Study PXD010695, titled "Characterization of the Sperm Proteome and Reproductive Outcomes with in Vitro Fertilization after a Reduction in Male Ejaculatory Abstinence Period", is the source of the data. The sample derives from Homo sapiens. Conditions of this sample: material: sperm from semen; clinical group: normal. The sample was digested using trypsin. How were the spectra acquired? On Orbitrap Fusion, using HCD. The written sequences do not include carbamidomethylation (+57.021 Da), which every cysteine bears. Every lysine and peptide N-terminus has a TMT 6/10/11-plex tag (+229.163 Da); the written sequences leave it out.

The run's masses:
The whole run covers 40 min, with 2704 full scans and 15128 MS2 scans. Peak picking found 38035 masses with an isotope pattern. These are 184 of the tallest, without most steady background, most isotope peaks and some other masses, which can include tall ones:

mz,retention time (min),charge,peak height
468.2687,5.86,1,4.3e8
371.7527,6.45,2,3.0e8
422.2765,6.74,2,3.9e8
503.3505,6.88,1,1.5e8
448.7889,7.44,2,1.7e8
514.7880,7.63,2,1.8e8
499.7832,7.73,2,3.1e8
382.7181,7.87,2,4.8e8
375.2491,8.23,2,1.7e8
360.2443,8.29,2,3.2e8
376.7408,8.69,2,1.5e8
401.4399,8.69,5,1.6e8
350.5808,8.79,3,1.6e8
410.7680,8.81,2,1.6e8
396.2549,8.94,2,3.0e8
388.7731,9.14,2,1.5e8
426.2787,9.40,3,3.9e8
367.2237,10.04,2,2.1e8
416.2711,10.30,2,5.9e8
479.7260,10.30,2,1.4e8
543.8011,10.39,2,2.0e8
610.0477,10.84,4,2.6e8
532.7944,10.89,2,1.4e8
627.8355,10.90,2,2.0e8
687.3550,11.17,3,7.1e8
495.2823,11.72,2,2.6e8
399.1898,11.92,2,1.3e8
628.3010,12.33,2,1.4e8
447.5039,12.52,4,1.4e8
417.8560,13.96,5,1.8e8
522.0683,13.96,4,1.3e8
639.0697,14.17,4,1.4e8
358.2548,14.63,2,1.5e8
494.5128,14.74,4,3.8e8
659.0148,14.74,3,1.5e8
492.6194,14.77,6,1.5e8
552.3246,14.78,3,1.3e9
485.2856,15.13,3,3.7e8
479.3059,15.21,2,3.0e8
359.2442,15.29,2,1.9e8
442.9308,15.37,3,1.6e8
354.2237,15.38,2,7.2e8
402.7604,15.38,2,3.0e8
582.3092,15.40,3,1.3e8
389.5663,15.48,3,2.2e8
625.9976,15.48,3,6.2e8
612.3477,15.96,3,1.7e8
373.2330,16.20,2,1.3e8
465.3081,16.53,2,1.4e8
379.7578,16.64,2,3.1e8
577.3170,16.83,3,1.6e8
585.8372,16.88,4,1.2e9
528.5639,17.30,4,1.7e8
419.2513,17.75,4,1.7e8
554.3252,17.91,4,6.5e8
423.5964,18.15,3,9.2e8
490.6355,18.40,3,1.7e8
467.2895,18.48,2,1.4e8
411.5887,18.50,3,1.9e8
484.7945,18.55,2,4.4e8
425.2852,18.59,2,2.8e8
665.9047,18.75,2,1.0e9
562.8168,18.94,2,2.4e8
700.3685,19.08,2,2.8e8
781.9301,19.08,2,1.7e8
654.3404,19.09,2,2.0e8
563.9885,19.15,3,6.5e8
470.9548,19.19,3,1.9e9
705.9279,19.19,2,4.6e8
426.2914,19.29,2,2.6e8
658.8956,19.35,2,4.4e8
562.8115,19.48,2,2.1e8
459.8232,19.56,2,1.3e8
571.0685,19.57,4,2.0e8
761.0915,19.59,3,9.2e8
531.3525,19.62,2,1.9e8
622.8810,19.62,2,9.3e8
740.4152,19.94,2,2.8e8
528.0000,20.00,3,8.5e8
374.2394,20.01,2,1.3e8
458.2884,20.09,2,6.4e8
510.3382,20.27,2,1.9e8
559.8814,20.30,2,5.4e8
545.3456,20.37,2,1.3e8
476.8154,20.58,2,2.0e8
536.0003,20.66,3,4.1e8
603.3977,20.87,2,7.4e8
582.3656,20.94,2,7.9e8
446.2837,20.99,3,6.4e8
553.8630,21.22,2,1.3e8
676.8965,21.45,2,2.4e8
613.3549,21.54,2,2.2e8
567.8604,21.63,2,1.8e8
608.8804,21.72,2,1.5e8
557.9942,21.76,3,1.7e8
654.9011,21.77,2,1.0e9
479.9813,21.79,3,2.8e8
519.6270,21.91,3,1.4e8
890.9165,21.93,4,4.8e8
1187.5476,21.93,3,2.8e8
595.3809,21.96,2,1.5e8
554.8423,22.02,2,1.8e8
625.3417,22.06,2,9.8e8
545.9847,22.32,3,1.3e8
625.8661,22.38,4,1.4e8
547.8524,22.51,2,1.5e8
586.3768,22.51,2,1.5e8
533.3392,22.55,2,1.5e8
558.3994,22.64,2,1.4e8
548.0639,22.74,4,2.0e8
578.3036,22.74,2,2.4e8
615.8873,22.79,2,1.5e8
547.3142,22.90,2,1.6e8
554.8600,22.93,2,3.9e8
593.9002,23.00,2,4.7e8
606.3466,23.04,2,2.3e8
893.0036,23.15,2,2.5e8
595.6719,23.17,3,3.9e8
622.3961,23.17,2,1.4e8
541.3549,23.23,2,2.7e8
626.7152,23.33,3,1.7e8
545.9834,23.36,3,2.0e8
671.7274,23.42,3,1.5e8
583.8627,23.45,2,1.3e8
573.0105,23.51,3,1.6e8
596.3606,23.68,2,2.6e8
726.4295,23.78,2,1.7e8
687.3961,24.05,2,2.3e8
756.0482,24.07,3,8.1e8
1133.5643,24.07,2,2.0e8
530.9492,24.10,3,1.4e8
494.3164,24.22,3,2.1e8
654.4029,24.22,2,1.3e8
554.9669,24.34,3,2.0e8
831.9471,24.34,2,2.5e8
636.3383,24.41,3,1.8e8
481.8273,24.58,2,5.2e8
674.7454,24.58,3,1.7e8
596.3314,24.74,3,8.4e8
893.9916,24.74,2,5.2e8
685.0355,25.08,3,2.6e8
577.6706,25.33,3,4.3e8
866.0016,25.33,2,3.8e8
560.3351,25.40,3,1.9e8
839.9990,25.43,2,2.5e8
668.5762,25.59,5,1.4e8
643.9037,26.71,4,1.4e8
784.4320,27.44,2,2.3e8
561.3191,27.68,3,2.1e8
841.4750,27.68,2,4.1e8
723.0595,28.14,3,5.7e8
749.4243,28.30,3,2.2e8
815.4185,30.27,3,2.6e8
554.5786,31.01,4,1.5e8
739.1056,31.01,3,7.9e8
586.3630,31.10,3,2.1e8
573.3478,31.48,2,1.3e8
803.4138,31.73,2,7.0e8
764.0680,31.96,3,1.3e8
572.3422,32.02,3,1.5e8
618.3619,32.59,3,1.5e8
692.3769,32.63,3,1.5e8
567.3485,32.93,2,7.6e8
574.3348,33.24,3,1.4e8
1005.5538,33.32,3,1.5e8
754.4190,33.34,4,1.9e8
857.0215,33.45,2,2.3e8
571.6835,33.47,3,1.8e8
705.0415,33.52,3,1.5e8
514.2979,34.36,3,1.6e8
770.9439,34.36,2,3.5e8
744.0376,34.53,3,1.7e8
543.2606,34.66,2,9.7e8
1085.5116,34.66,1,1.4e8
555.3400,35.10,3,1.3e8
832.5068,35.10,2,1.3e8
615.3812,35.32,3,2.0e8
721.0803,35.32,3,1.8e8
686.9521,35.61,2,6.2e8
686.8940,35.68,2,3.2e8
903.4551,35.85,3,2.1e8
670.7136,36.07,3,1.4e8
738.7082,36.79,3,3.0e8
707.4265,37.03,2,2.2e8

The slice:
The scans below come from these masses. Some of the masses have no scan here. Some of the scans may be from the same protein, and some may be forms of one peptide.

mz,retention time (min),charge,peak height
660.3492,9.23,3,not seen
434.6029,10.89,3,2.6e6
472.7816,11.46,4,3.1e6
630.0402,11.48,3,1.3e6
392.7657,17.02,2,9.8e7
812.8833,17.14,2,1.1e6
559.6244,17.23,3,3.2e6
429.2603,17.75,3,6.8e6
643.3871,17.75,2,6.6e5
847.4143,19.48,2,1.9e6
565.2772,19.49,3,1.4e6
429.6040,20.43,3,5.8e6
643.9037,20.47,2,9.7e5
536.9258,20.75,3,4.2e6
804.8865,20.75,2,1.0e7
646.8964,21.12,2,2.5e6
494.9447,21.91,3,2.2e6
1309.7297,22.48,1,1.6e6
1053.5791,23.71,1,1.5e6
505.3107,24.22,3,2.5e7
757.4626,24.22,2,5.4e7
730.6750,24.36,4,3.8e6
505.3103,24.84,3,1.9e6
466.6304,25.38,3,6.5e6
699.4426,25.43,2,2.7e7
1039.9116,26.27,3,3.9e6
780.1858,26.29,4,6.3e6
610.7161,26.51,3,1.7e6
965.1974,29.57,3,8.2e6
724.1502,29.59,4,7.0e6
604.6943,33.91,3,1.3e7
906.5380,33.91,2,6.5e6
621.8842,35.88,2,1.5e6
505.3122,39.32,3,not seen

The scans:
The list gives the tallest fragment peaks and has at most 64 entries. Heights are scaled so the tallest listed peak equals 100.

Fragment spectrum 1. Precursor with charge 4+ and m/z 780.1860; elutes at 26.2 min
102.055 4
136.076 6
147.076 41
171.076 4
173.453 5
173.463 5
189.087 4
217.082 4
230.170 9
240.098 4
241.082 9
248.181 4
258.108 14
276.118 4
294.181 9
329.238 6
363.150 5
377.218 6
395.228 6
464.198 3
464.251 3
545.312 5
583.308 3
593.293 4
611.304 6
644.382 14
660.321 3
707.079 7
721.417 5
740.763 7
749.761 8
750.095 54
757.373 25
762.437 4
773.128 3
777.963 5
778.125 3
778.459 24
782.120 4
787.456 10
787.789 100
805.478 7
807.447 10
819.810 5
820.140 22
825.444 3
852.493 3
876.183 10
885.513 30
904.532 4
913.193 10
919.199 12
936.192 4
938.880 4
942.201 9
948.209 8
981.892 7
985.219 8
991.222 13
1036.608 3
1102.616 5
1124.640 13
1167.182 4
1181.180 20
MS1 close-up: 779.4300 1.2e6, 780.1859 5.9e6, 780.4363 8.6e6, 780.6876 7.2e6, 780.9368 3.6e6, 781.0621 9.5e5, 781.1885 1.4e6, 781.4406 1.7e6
Best match: VSEVYPEKEELKELPPVTSEQ
Confidence in the match: very high, 99%
Runners-up: none
Matched peaks:
147.076  y1
276.118  y2
363.150  y3
464.198  y4
660.321  y6
757.373  y7
825.444  y17³⁺
329.238  b1
545.312  b3
644.382  b4
807.447  b5
707.079  b12³⁺
1124.640  b13²⁺
750.095  b13³⁺
1181.180  b14²⁺
787.789  b14³⁺
820.140  b15³⁺
852.493  b16³⁺
885.513  b17³⁺
919.199  b18³⁺
948.209  b19³⁺
991.222  b20³⁺
258.108  y2-H2O
171.076  TS-H2O internal
189.087  TS internal
217.082  SE internal
294.181  PPV internal
395.228  PPVT internal
611.304  PPVTSE internal
102.055  imm E
136.076  imm Y
230.170  tag ion

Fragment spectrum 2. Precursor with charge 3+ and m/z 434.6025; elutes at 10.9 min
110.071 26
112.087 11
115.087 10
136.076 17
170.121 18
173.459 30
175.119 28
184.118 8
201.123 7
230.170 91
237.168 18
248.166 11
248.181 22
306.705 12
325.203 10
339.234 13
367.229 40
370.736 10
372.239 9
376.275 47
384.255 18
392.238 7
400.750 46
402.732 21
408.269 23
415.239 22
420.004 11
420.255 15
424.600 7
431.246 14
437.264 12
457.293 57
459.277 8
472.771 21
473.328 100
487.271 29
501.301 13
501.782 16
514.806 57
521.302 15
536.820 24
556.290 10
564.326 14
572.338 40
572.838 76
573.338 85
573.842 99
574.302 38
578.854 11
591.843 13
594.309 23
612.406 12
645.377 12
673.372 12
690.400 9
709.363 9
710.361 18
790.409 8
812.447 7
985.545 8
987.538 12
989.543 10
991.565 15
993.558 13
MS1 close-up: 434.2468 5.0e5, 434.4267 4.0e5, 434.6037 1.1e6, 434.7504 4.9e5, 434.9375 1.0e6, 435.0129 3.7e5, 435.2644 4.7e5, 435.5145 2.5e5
Best match: AGESVRPK
Confidence in the match: very high, 99%
Runners-up: none
Matched peaks:
376.275  y1
473.328  y2
237.168  y2²⁺
408.269  y5²⁺
501.301  y7²⁺
487.271  b3
574.302  b4
673.372  b5
415.239  b6²⁺
612.406  y3-NH3
306.705  y3-NH3²⁺
556.290  b4-H2O
812.447  b6-NH3
459.277  a3
645.377  a5
112.087  imm R-NH3
230.170  tag ion

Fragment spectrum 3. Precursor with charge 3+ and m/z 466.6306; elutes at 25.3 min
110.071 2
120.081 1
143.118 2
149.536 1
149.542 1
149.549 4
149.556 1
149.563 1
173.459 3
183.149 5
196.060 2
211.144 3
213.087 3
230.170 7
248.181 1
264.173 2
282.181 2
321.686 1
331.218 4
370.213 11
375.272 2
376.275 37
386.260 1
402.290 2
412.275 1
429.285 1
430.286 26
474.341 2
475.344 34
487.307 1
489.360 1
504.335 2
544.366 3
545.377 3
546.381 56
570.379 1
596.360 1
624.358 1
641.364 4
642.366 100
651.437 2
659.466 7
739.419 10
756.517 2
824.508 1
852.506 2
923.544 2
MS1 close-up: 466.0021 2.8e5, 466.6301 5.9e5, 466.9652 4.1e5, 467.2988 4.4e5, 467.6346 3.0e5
Best match: TVPDPLAVK
Confidence in the match: very high, 99%
Runners-up: none
Matched peaks:
376.275  y1
475.344  y2
546.381  y3
659.466  y4
756.517  y5
331.218  b1
430.286  b2
642.366  b4
739.419  b5
852.506  b6
923.544  b7
412.275  b2-H2O
624.358  b4-H2O
402.290  a2
824.508  a6
183.149  PL-CO internal
211.144  PL internal
213.087  PD internal
282.181  PLA internal
230.170  tag ion

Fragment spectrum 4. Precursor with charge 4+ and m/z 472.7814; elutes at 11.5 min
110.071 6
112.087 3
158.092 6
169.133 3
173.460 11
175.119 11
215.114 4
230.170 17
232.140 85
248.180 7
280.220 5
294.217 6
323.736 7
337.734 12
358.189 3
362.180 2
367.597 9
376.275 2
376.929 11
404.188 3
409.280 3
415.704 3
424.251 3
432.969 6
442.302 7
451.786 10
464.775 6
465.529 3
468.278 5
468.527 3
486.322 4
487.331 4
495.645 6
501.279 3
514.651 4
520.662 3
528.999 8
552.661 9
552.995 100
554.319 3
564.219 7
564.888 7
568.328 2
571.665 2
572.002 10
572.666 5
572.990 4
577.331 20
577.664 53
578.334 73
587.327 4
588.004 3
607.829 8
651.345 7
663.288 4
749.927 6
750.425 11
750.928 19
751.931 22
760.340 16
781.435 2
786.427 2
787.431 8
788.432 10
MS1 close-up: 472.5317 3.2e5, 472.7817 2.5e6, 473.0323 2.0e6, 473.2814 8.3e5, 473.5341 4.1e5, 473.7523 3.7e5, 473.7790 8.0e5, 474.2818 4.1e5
Best match: KSPKPVCGN(deam)GR
Confidence in the match: very high, 99%
Runners-up: none
Matched peaks:
175.119  y1
232.140  y2
404.188  y4
564.219  y5
663.288  y6
760.340  y7
607.829  y9²⁺
651.345  y10²⁺
294.217  b1²⁺
337.734  b2²⁺
564.888  b4²⁺
376.929  b4³⁺
409.280  b5³⁺
442.302  b6³⁺
495.645  b7³⁺
514.651  b8³⁺
552.995  b9³⁺
572.002  b10³⁺
158.092  y1-NH3
215.114  y2-NH3
468.278  prec-H2O⁴⁺
468.527  prec-NH3⁴⁺
112.087  imm R-NH3
230.170  tag ion

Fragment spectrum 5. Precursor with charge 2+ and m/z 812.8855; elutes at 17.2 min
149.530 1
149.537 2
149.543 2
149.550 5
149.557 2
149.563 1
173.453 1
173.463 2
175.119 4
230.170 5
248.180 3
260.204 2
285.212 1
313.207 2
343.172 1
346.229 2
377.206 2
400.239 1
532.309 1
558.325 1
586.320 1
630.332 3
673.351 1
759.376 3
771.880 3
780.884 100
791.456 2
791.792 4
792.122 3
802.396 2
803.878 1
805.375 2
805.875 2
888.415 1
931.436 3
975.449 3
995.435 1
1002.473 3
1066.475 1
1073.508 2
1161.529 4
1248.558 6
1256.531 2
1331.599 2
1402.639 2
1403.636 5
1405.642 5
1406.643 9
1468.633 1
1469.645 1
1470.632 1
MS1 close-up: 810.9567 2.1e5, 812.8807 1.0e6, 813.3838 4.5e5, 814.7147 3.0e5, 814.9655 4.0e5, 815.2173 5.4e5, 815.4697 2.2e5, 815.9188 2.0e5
Best match: M(ox)SWSEEAAQNAR
Confidence in the match: high, 90%
Runners-up: none
Matched peaks:
175.119  y1
630.332  y6
759.376  y7
888.415  y8
975.449  y9
1161.529  y10
1248.558  y11
377.206  b1
995.435  b6
1066.475  b7
343.172  y3-NH3
400.239  b2-CH4SO
586.320  b3-CH4SO
673.351  b4-CH4SO
802.396  b5-CH4SO
931.436  b6-CH4SO
1002.473  b7-CH4SO
1073.508  b8-CH4SO
780.884  prec-CH4SO²⁺
803.878  prec-H2O²⁺
230.170  tag ion

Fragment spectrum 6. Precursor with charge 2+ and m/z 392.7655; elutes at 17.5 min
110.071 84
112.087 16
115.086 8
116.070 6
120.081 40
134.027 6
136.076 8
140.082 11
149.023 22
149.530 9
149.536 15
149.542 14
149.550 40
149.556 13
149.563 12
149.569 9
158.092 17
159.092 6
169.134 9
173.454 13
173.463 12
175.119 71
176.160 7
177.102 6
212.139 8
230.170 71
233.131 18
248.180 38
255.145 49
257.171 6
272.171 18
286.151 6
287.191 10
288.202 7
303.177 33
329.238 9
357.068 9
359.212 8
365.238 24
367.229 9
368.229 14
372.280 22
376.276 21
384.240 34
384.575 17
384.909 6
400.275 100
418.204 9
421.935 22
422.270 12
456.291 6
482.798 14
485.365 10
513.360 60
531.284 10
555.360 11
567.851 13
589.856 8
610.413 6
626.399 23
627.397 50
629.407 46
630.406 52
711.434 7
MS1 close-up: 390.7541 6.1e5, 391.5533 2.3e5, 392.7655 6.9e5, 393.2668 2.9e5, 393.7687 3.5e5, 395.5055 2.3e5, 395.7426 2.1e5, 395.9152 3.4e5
Best match: unassigned

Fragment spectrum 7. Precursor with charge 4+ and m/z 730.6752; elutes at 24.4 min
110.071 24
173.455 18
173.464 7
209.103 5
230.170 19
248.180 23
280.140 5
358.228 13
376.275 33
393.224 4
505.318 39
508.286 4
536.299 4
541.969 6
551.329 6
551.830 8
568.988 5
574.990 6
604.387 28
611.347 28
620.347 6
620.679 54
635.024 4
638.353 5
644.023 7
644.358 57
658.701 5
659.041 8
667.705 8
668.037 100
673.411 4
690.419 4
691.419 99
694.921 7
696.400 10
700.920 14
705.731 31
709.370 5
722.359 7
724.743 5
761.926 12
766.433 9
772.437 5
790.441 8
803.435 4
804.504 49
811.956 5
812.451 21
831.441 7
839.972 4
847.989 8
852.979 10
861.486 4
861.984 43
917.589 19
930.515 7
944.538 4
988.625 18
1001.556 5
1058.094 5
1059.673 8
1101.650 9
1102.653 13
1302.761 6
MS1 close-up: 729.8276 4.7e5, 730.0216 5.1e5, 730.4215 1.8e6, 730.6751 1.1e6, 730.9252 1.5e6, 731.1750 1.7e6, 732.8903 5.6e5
Best match: unknown

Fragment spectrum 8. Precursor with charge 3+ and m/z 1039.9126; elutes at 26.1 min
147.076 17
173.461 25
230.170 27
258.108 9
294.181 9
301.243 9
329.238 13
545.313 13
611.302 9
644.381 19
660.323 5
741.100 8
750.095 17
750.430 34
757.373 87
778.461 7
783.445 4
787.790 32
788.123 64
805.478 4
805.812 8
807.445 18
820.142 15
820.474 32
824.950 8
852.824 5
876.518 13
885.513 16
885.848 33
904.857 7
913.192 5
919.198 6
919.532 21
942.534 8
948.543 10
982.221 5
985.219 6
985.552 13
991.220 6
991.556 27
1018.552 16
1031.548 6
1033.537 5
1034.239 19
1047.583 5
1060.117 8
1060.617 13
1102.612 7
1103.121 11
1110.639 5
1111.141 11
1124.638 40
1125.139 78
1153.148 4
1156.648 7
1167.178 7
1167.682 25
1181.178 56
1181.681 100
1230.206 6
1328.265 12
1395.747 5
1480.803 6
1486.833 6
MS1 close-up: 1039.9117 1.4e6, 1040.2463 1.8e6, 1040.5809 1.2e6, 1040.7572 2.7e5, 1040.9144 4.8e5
The same neutral mass as scan 1, at another charge and at about the same time. The peaks in common include that scan's b3, b4, b5, b13²⁺, b14²⁺, y1, y6 and y7.
Best match: VSEVYPEKEELKELPPVTSEQ
Confidence in the match: very high, 99%
Runners-up: none
Matched peaks:
147.076  y1
660.323  y6
757.373  y7
329.238  b1
545.313  b3
644.381  b4
807.445  b5
1033.537  b7
824.950  b10²⁺
1060.117  b12²⁺
1124.638  b13²⁺
1181.178  b14²⁺
258.108  y2-H2O
301.243  a1
1034.239  prec-NH3³⁺
294.181  PPV internal
611.302  PPVTSE internal
230.170  tag ion
1060.617  b12²⁺ iso1
1125.139  b13²⁺ iso1
1181.681  b14²⁺ iso1

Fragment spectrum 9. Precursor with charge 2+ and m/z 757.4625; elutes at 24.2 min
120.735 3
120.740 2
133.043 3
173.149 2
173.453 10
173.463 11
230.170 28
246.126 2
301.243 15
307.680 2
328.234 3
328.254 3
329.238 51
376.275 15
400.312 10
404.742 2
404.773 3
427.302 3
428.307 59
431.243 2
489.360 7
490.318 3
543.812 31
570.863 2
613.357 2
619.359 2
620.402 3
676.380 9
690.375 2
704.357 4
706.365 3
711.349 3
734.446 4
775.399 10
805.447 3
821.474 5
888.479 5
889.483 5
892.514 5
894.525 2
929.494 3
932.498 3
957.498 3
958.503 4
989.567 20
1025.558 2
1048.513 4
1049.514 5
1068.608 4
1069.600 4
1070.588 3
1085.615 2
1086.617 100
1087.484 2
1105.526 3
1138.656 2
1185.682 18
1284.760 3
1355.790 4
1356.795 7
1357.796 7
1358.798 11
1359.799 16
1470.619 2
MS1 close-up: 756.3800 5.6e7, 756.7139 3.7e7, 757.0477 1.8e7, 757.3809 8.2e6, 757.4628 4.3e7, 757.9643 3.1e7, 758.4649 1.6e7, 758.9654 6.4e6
Best match: VVPPASNMLK
Confidence in the match: very high, 99%
Runners-up: none
Matched peaks:
376.275  y1
489.360  y2
620.402  y3
734.446  y4
821.474  y5
892.514  y6
989.567  y7
1086.617  y8
543.812  y8²⁺
1185.682  y9
329.238  b1
428.307  b2
894.525  b7
1025.558  b8
1138.656  b9
1068.608  y8-H2O
1069.600  y8-NH3
301.243  a1
400.312  a2
230.170  tag ion
Probable second peptide in the scan: SNLCALCIGDEQGENK, charge 3, m/z 756.05; its peaks: b2 431.243, y2 490.318, y3 619.359, y4 676.380, b4 704.357, b5 775.399, b6 888.479, b7 1048.513, y8 1105.526

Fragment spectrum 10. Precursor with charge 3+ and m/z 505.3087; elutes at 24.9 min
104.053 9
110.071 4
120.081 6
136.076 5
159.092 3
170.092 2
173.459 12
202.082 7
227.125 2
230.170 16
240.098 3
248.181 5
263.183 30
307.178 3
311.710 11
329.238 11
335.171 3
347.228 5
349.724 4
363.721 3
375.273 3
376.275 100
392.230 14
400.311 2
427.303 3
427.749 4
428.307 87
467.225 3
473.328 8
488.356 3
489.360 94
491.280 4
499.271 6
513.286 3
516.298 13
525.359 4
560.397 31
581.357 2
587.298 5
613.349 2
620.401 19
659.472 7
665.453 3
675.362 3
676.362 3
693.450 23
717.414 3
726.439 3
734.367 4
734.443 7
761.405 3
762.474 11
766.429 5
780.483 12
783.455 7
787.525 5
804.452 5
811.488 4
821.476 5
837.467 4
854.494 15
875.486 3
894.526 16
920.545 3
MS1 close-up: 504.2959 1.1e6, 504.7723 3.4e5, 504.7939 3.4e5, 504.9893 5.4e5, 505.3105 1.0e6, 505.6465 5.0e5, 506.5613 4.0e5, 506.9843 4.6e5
Same neutral mass as scan 9, at another charge. Shared peaks include that scan's b1, b2, b7, y1, y2, y3, y4 and y5.
Best match: VVPPASNMLK
Confidence in the match: very high, 99%
Runners-up: none
Matched peaks:
376.275  y1
489.360  y2
620.401  y3
734.443  y4
821.476  y5
329.238  b1
428.307  b2
525.359  b3
693.450  b5
780.483  b6
894.526  b7
717.414  y4-NH3
804.452  y5-NH3
875.486  y6-NH3
762.474  b6-H2O
400.311  a2
665.453  a5
202.082  SN internal
467.225  PPASN internal
104.053  imm M
230.170  tag ion

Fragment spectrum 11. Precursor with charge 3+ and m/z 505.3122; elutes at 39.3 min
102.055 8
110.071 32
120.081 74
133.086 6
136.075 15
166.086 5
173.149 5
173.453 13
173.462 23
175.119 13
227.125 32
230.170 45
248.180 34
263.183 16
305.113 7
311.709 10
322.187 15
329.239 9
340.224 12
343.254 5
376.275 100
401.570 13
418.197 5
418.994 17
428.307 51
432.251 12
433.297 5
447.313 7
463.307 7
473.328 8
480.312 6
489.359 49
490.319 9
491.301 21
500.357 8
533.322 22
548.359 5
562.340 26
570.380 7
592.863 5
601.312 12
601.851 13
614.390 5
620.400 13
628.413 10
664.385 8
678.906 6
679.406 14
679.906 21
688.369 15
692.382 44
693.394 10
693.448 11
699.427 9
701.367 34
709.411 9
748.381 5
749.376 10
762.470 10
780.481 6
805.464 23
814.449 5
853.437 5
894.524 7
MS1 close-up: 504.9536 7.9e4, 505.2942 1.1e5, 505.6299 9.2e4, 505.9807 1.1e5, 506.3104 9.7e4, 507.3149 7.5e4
The same neutral mass as scan 9, at another charge, but 15 min later. Shared peaks include that scan's b1, b2, b7, y1, y2 and y3.
Best match: VVPPASNMLK
Confidence in the match: very high, 99%
Runners-up: none
Matched peaks:
376.275  y1
489.359  y2
620.400  y3
329.239  b1
428.307  b2
693.448  b5
780.481  b6
894.524  b7
762.470  b6-H2O
230.170  tag ion

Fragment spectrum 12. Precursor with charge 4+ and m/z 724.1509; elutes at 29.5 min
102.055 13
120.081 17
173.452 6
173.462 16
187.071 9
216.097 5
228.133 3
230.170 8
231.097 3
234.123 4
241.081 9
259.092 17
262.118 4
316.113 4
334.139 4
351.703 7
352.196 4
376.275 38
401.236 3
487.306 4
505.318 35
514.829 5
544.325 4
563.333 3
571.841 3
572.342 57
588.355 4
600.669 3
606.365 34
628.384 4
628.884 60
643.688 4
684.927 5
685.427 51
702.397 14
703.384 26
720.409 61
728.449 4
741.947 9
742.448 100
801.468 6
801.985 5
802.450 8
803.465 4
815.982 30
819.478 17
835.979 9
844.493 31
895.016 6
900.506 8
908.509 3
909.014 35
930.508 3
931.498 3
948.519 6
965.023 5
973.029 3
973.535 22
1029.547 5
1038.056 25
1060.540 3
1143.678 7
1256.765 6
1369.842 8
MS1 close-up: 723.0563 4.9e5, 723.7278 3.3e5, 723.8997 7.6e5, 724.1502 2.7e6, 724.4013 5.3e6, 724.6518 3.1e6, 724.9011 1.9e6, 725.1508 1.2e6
Best match: EKVNVDIINFGEEEVNTEK
Confidence in the match: high, 95%
Runners-up: none
Matched peaks:
376.275  y1
505.318  y2
606.365  y3
720.409  y4
819.478  y5
948.519  y6
514.829  b5²⁺
1143.678  b6
572.342  b6²⁺
1256.765  b7
628.884  b7²⁺
1369.842  b8
685.427  b8²⁺
742.448  b9²⁺
815.982  b10²⁺
844.493  b11²⁺
909.014  b12²⁺
973.535  b13²⁺
1038.056  b14²⁺
487.306  y2-H2O
588.355  y3-H2O
702.397  y4-H2O
703.384  y4-NH3
351.703  y4-H2O²⁺
352.196  y4-NH3²⁺
801.468  y5-H2O
802.450  y5-NH3
401.236  y5-H2O²⁺
930.508  y6-H2O
931.498  y6-NH3
1060.540  y7-NH3
563.333  b6-H2O²⁺
835.979  b11-NH3²⁺
900.506  b12-NH3²⁺
965.023  b13-NH3²⁺
1029.547  b14-NH3²⁺
187.071  GE internal
216.097  NT internal
228.133  IN internal
231.097  TE internal
234.123  NF-CO internal
241.081  EE-H2O internal
259.092  EE internal
262.118  NF internal
316.113  GEE internal
334.139  FGE internal
102.055  imm E
120.081  imm F
230.170  tag ion

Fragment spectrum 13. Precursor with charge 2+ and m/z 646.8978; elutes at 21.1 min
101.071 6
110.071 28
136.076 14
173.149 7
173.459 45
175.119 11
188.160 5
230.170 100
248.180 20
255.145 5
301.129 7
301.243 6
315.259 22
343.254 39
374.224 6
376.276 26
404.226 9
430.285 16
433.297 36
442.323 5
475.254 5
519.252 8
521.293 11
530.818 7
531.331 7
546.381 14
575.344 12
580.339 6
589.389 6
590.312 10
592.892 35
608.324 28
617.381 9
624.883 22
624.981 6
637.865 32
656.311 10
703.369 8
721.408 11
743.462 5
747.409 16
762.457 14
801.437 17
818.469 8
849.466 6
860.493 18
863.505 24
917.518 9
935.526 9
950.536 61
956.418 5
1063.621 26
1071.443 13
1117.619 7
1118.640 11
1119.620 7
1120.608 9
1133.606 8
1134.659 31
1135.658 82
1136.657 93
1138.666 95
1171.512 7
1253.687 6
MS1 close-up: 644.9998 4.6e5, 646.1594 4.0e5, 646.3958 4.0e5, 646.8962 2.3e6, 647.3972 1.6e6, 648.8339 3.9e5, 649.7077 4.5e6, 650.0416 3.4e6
Best match: LSTDTLGK
Confidence in the match: very high, 99%
Runners-up: none
Matched peaks:
376.276  y1
433.297  y2
546.381  y3
762.457  y5
863.505  y6
950.536  y7
343.254  b1
430.285  b2
531.331  b3
747.409  b5
860.493  b6
917.518  b7
315.259  a1
230.170  tag ion

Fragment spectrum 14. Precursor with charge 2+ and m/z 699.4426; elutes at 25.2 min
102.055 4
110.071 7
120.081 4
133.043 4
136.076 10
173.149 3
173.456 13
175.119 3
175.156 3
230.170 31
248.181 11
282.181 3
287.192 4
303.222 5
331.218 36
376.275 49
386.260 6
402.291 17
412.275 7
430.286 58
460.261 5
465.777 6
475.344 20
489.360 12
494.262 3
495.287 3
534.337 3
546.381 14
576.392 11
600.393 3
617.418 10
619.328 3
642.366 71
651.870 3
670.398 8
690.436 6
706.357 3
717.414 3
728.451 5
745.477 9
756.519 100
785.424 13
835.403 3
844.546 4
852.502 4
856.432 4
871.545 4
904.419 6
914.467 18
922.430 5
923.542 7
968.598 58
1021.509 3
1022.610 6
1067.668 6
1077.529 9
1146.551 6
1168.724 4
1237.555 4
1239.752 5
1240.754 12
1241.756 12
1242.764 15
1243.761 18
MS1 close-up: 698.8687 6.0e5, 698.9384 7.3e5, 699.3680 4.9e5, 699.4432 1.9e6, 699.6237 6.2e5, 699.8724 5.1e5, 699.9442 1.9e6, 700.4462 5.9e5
The same neutral mass as scan 3, in a different charge state and at about the same time. The peaks in common include scan 3's b2, b4, b6, b7, y1, y2, y3 and y5.
Best match: TVPDPLAVK
Confidence in the match: very high, 99%
Runners-up: none
Matched peaks:
376.275  y1
475.344  y2
546.381  y3
756.519  y5
871.545  y6
968.598  y7
1067.668  y8
534.337  y8²⁺
331.218  b1
430.286  b2
642.366  b4
852.502  b6
923.542  b7
1022.610  b8
412.275  b2-H2O
303.222  a1
402.291  a2
690.436  prec-H2O²⁺
282.181  PLA internal
494.262  PDPLA internal
230.170  tag ion

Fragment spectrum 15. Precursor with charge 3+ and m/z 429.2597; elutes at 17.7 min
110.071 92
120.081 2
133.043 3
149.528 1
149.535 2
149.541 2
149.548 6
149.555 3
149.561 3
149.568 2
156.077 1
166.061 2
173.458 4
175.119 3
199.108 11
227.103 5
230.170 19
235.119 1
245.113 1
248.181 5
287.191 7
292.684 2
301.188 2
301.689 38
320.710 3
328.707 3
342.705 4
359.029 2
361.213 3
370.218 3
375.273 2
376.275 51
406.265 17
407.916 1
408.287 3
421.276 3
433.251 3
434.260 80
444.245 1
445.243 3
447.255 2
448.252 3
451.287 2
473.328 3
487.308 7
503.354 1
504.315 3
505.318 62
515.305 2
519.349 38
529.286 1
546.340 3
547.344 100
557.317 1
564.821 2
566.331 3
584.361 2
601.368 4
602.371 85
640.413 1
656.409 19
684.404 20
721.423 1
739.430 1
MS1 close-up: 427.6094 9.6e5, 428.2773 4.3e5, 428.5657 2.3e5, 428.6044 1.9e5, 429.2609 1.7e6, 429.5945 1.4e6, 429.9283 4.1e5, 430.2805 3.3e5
Best match: GFIHPEK
Confidence in the match: very high, 99%
Runners-up: none
Matched peaks:
376.275  y1
505.318  y2
602.371  y3
301.689  y3²⁺
739.430  y4
370.218  y4²⁺
287.191  b1
434.260  b2
547.344  b3
684.404  b4
342.705  b4²⁺
487.308  y2-H2O
584.361  y3-H2O
292.684  y3-H2O²⁺
721.423  y4-H2O
361.213  y4-H2O²⁺
406.265  a2
519.349  a3
656.409  a4
199.108  PE-CO internal
227.103  PE internal
235.119  HP internal
110.071  imm H
120.081  imm F
230.170  tag ion

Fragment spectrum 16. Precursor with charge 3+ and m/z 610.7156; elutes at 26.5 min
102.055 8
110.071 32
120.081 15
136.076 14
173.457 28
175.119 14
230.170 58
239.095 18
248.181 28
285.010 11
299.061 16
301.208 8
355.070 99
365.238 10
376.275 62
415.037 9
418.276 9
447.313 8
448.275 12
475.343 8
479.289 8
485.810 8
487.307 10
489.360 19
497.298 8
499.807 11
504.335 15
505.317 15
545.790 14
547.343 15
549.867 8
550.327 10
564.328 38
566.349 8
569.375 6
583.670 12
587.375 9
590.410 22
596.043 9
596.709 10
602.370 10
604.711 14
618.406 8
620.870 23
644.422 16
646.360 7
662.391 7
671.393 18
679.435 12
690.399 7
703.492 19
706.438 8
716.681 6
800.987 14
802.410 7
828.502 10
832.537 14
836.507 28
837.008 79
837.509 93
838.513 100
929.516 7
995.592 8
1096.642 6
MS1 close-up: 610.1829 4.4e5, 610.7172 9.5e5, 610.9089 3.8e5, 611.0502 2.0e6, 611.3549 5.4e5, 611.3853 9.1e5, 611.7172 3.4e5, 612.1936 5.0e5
Best match: FKTYELTLK
Confidence in the match: very high, 99%
Runners-up: none
Matched peaks:
376.275  y1
489.360  y2
590.410  y3
703.492  y4
832.537  y5
995.592  y6
1096.642  y7
418.276  b3²⁺
499.807  b4²⁺
564.328  b5²⁺
620.870  b6²⁺
671.393  b7²⁺
662.391  b7-H2O²⁺
604.711  prec-H2O³⁺
102.055  imm E
120.081  imm F
136.076  imm Y
230.170  tag ion

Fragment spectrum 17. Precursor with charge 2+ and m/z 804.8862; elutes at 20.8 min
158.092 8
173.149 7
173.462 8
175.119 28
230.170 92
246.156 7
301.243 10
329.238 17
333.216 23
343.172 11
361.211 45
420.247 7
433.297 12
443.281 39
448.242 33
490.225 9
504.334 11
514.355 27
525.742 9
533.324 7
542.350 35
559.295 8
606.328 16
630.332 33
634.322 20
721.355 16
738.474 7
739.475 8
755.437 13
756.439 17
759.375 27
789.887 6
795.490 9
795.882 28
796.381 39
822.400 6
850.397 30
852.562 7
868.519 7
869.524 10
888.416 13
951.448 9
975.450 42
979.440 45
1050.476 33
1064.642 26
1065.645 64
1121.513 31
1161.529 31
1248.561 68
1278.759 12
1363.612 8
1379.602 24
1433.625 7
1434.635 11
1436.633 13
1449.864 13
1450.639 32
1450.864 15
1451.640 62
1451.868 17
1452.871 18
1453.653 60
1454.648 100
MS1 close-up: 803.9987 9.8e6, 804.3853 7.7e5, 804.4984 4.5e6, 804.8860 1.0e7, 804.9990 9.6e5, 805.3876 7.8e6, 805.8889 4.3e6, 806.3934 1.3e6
Against scan 5, this peptide measures about 16.00 Da lighter. The peaks in common include that scan's y1, y6, y7, y8, y9, y10 and y11. Shifted by that mass: scan 5's b1 to 361.211, b6 to 979.440, b7 to 1050.476.
Best match: MSWSEEAAQNAR
Confidence in the match: very high, 99%
Runners-up: none
Matched peaks:
175.119  y1
246.156  y2
559.295  y5
630.332  y6
759.375  y7
888.416  y8
975.450  y9
1161.529  y10
1248.561  y11
361.211  b1
448.242  b2
634.322  b3
721.355  b4
850.397  b5
979.440  b6
1050.476  b7
1121.513  b8
1363.612  b10
158.092  y1-NH3
343.172  y3-NH3
333.216  a1
420.247  a2
606.328  a3
822.400  a5
951.448  a6
795.882  prec-H2O²⁺
230.170  tag ion
796.381  prec-H2O²⁺ iso1
Probable second peptide in the scan: VNVPVIGGHAGK, charge 2, m/z 803.50; its peaks: y2 433.297, b2 443.281, y3 504.334, b3 542.350, b5 738.474, y6 755.437, y7 868.519, y9 1064.642

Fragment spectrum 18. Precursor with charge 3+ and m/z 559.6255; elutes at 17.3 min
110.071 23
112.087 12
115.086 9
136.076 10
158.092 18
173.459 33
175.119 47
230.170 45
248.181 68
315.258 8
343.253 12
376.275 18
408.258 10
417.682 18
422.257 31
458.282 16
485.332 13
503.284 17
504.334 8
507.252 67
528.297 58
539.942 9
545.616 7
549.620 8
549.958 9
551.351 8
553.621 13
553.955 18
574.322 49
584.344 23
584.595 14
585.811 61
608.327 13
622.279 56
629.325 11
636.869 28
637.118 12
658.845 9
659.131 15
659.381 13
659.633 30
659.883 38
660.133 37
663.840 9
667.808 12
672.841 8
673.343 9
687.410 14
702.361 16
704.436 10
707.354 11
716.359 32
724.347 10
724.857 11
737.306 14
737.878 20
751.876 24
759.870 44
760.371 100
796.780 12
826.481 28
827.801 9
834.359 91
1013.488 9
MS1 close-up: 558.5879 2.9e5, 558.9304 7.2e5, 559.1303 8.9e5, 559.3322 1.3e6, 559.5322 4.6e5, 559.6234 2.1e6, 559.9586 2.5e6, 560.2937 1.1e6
Best match: LCALRPDDSSSAR
Confidence in the match: very high, 99%
Runners-up: none
Matched peaks:
175.119  y1
507.252  y5
622.279  y6
737.306  y7
834.359  y8
417.682  y8²⁺
667.808  y12²⁺
343.253  b1
503.284  b2
574.322  b3
687.410  b4
422.257  b5²⁺
528.297  b7²⁺
585.811  b8²⁺
629.325  b9²⁺
672.841  b10²⁺
716.359  b11²⁺
751.876  b12²⁺
158.092  y1-NH3
826.481  b5-NH3
663.840  b10-H2O²⁺
707.354  b11-H2O²⁺
315.258  a1
553.621  prec-H2O³⁺
112.087  imm R-NH3
230.170  tag ion
553.955  prec-H2O³⁺ iso1
673.343  b10²⁺ iso1

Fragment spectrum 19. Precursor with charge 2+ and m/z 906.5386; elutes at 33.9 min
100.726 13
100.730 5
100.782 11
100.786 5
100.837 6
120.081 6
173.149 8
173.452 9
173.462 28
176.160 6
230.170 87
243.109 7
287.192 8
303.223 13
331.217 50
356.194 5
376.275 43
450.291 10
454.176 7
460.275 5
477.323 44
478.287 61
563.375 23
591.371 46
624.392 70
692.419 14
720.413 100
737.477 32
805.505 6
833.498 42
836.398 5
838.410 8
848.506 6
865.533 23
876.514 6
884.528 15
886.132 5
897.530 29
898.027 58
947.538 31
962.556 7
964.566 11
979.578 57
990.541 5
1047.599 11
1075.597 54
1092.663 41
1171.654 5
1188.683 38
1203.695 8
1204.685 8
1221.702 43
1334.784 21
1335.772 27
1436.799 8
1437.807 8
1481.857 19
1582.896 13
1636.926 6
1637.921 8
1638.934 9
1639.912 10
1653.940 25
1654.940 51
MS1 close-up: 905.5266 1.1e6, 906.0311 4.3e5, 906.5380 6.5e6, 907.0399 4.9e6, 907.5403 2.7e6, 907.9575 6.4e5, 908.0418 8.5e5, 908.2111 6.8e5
Best match: TFIEINQIFTK
Confidence in the match: very high, 99%
Runners-up: none
Matched peaks:
376.275  y1
477.323  y2
624.392  y3
737.477  y4
865.533  y5
979.578  y6
1092.663  y7
1221.702  y8
1334.784  y9
1481.857  y10
331.217  b1
478.287  b2
591.371  b3
720.413  b4
833.498  b5
947.538  b6
1075.597  b7
1188.683  b8
1436.799  b10
848.506  y5-NH3
962.556  y6-NH3
1203.695  y8-H2O
1204.685  y8-NH3
460.275  b2-H2O
1171.654  b8-NH3
303.223  a1
450.291  a2
563.375  a3
692.419  a4
805.505  a5
1047.599  a7
897.530  prec-H2O²⁺
898.027  prec-NH3²⁺
243.109  NQ internal
356.194  INQ internal
120.081  imm F
230.170  tag ion
1437.807  b10 iso1

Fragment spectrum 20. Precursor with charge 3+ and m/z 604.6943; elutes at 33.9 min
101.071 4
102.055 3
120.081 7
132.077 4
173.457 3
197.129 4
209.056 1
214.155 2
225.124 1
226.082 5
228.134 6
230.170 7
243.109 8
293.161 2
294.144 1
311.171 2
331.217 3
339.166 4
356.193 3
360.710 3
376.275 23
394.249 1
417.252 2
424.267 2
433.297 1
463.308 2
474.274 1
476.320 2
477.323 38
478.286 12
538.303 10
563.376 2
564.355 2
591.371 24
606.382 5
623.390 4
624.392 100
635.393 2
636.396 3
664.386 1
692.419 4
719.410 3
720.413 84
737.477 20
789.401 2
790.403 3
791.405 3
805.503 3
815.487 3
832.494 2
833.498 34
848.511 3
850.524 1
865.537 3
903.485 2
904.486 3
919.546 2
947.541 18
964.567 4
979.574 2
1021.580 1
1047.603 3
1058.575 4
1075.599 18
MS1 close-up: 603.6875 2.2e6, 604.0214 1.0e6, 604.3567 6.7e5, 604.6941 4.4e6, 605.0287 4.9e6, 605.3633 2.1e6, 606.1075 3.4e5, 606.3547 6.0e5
Same neutral mass as scan 19, at another charge and at about the same time. The peaks in common include that scan's b6, b7, y1, y2, y3, y4, y5 and y6.
Best match: TFIEINQIFTK
Confidence in the match: very high, 99%
Runners-up: none
Matched peaks:
376.275  y1
477.323  y2
624.392  y3
737.477  y4
865.537  y5
979.574  y6
331.217  b1
478.286  b2
591.371  b3
720.413  b4
833.498  b5
947.541  b6
1075.599  b7
606.382  y3-H2O
848.511  y5-NH3
424.267  y5-H2O²⁺
815.487  b5-H2O
1058.575  b7-NH3
563.376  a3
692.419  a4
805.503  a5
919.546  a6
1047.603  a7
228.134  IN internal
243.109  NQ internal
356.193  INQ internal
101.071  imm Q
102.055  imm E
120.081  imm F
230.170  tag ion

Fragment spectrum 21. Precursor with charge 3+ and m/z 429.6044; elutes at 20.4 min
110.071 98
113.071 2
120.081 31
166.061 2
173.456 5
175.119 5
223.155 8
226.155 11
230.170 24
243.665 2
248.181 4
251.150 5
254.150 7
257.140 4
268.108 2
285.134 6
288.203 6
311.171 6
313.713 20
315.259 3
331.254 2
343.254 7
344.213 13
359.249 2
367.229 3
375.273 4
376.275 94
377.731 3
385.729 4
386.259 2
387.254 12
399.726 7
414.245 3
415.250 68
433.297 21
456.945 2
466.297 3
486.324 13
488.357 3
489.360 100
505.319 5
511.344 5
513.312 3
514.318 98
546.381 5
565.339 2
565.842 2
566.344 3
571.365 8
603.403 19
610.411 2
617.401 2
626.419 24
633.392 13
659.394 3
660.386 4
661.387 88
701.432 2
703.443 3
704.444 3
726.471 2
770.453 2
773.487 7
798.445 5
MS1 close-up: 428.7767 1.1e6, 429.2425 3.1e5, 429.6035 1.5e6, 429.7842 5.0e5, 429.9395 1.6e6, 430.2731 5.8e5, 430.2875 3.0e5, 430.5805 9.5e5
Best match: NAVFHIK
Confidence in the match: very high, 99%
Runners-up: none
Matched peaks:
376.275  y1
489.360  y2
626.419  y3
313.713  y3²⁺
773.487  y4
344.213  b1
415.250  b2
514.318  b3
661.387  b4
798.445  b5
399.726  b5²⁺
359.249  y1-NH3
486.324  a3
633.392  a4
770.453  a5
223.155  HI-CO internal
251.150  HI internal
257.140  FH-CO internal
285.134  FH internal
110.071  imm H
120.081  imm F
230.170  tag ion

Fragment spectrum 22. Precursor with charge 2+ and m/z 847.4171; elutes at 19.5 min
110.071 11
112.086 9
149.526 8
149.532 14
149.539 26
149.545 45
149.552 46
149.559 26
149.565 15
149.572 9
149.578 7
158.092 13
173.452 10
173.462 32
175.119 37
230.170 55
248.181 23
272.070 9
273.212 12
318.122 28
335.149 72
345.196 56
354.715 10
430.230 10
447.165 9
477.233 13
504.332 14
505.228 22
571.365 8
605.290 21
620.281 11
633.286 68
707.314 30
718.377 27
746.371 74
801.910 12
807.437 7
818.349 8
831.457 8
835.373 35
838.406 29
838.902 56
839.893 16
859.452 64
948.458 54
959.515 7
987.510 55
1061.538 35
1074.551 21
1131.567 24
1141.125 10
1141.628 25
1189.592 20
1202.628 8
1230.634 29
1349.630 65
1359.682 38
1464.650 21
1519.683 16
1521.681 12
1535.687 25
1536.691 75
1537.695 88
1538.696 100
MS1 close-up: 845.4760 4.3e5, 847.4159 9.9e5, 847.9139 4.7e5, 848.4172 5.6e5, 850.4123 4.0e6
Best match: DCQILQSGVECR
Confidence in the match: very high, 99%
Runners-up: none
Matched peaks:
175.119  y1
335.149  y2
620.281  y5
707.314  y6
835.373  y7
948.458  y8
1061.538  y9
1189.592  y10
1349.630  y11
345.196  b1
505.228  b2
633.286  b3
746.371  b4
859.452  b5
987.510  b6
1074.551  b7
1131.567  b8
1230.634  b9
1359.682  b10
158.092  y1-NH3
318.122  y2-NH3
447.165  y3-NH3
818.349  y7-NH3
477.233  a2
605.290  a3
718.377  a4
831.457  a5
959.515  a6
838.406  prec-H2O²⁺
838.902  prec-NH3²⁺
112.086  imm R-NH3
230.170  tag ion

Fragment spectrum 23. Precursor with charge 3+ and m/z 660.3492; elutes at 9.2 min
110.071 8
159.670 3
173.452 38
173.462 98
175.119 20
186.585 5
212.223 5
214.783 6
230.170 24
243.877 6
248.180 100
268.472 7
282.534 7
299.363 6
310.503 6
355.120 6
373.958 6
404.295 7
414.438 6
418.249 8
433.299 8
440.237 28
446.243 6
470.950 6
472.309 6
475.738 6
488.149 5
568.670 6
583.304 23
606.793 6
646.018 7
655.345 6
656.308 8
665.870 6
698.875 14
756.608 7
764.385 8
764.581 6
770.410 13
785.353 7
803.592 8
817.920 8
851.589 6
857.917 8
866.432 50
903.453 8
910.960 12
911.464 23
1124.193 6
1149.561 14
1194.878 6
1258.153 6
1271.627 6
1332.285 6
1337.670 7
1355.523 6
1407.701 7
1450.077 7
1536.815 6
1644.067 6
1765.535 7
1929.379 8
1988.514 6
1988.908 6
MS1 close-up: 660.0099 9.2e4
Best match: unidentified

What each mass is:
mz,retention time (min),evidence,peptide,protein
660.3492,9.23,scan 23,no label,-
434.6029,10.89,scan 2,AGESVRPK,HYDIN
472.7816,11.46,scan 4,KSPKPVCGN(deam)GR,ADAM32
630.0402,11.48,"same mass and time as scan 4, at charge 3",KSPKPVCGN(deam)GR,ADAM32
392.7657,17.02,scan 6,no label,-
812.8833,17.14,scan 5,M(ox)SWSEEAAQNAR,CRISP1
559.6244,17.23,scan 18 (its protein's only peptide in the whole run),LCALRPDDSSSAR,HEATR6 (rests on one peptide)
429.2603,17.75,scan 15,GFIHPEK,HYDIN
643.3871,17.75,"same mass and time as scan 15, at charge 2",GFIHPEK,HYDIN
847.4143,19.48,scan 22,DCQILQSGVECR,ADAM32
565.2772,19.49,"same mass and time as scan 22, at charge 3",DCQILQSGVECR,ADAM32
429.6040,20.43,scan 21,NAVFHIK,HYDIN
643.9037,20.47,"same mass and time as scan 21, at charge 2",NAVFHIK,HYDIN
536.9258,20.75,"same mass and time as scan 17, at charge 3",MSWSEEAAQNAR,CRISP1
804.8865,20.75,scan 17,MSWSEEAAQNAR,CRISP1
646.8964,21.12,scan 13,LSTDTLGK,HYDIN
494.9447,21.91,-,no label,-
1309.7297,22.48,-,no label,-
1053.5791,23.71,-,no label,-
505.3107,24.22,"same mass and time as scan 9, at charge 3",VVPPASNMLK,CRISP1
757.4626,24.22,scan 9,VVPPASNMLK,CRISP1
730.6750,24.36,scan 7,no label,-
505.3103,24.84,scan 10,VVPPASNMLK,CRISP1
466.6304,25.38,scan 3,TVPDPLAVK,ADAM32
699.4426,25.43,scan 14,TVPDPLAVK,ADAM32
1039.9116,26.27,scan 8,VSEVYPEKEELKELPPVTSEQ,SLC2A5
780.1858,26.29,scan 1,VSEVYPEKEELKELPPVTSEQ,SLC2A5
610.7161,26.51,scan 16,FKTYELTLK,HYDIN
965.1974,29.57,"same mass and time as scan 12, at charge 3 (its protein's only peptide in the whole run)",EKVNVDIINFGEEEVNTEK,PSMD4 (or a close relative) (rests on one peptide)
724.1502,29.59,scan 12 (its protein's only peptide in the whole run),EKVNVDIINFGEEEVNTEK,PSMD4 (or a close relative) (rests on one peptide)
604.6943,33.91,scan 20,TFIEINQIFTK,SLC2A5
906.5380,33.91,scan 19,TFIEINQIFTK,SLC2A5
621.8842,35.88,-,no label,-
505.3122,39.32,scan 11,VVPPASNMLK,CRISP1

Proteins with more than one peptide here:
- Scans 1, 8, 19 and 20: 2 peptides of Solute carrier family 2, facilitated glucose transporter member 5 (SLC2A5, P22732). These scans cover residues 467-477 and 481-501 of its 501 residues.
- Scans 2, 13, 15, 16 and 21: 5 peptides of Hydrocephalus-inducing protein homolog (HYDIN, Q4G0P3). These scans cover residues 230-236, 2121-2128, 2457-2465, 4034-4040 and 5065-5072 of its 5121 residues.
- Scans 3, 4, 14 and 22: 3 peptides of Disintegrin and metalloproteinase domain-containing protein 32 (ADAM32, Q8TC27). These scans cover residues 388-398, 440-451 and 589-597 of its 787 residues.
- Scans 5, 9, 10, 11 and 17: 2 peptides of Cysteine-rich secretory protein 1 (CRISP1, P54107). These scans cover residues 55-76 of its 249 residues.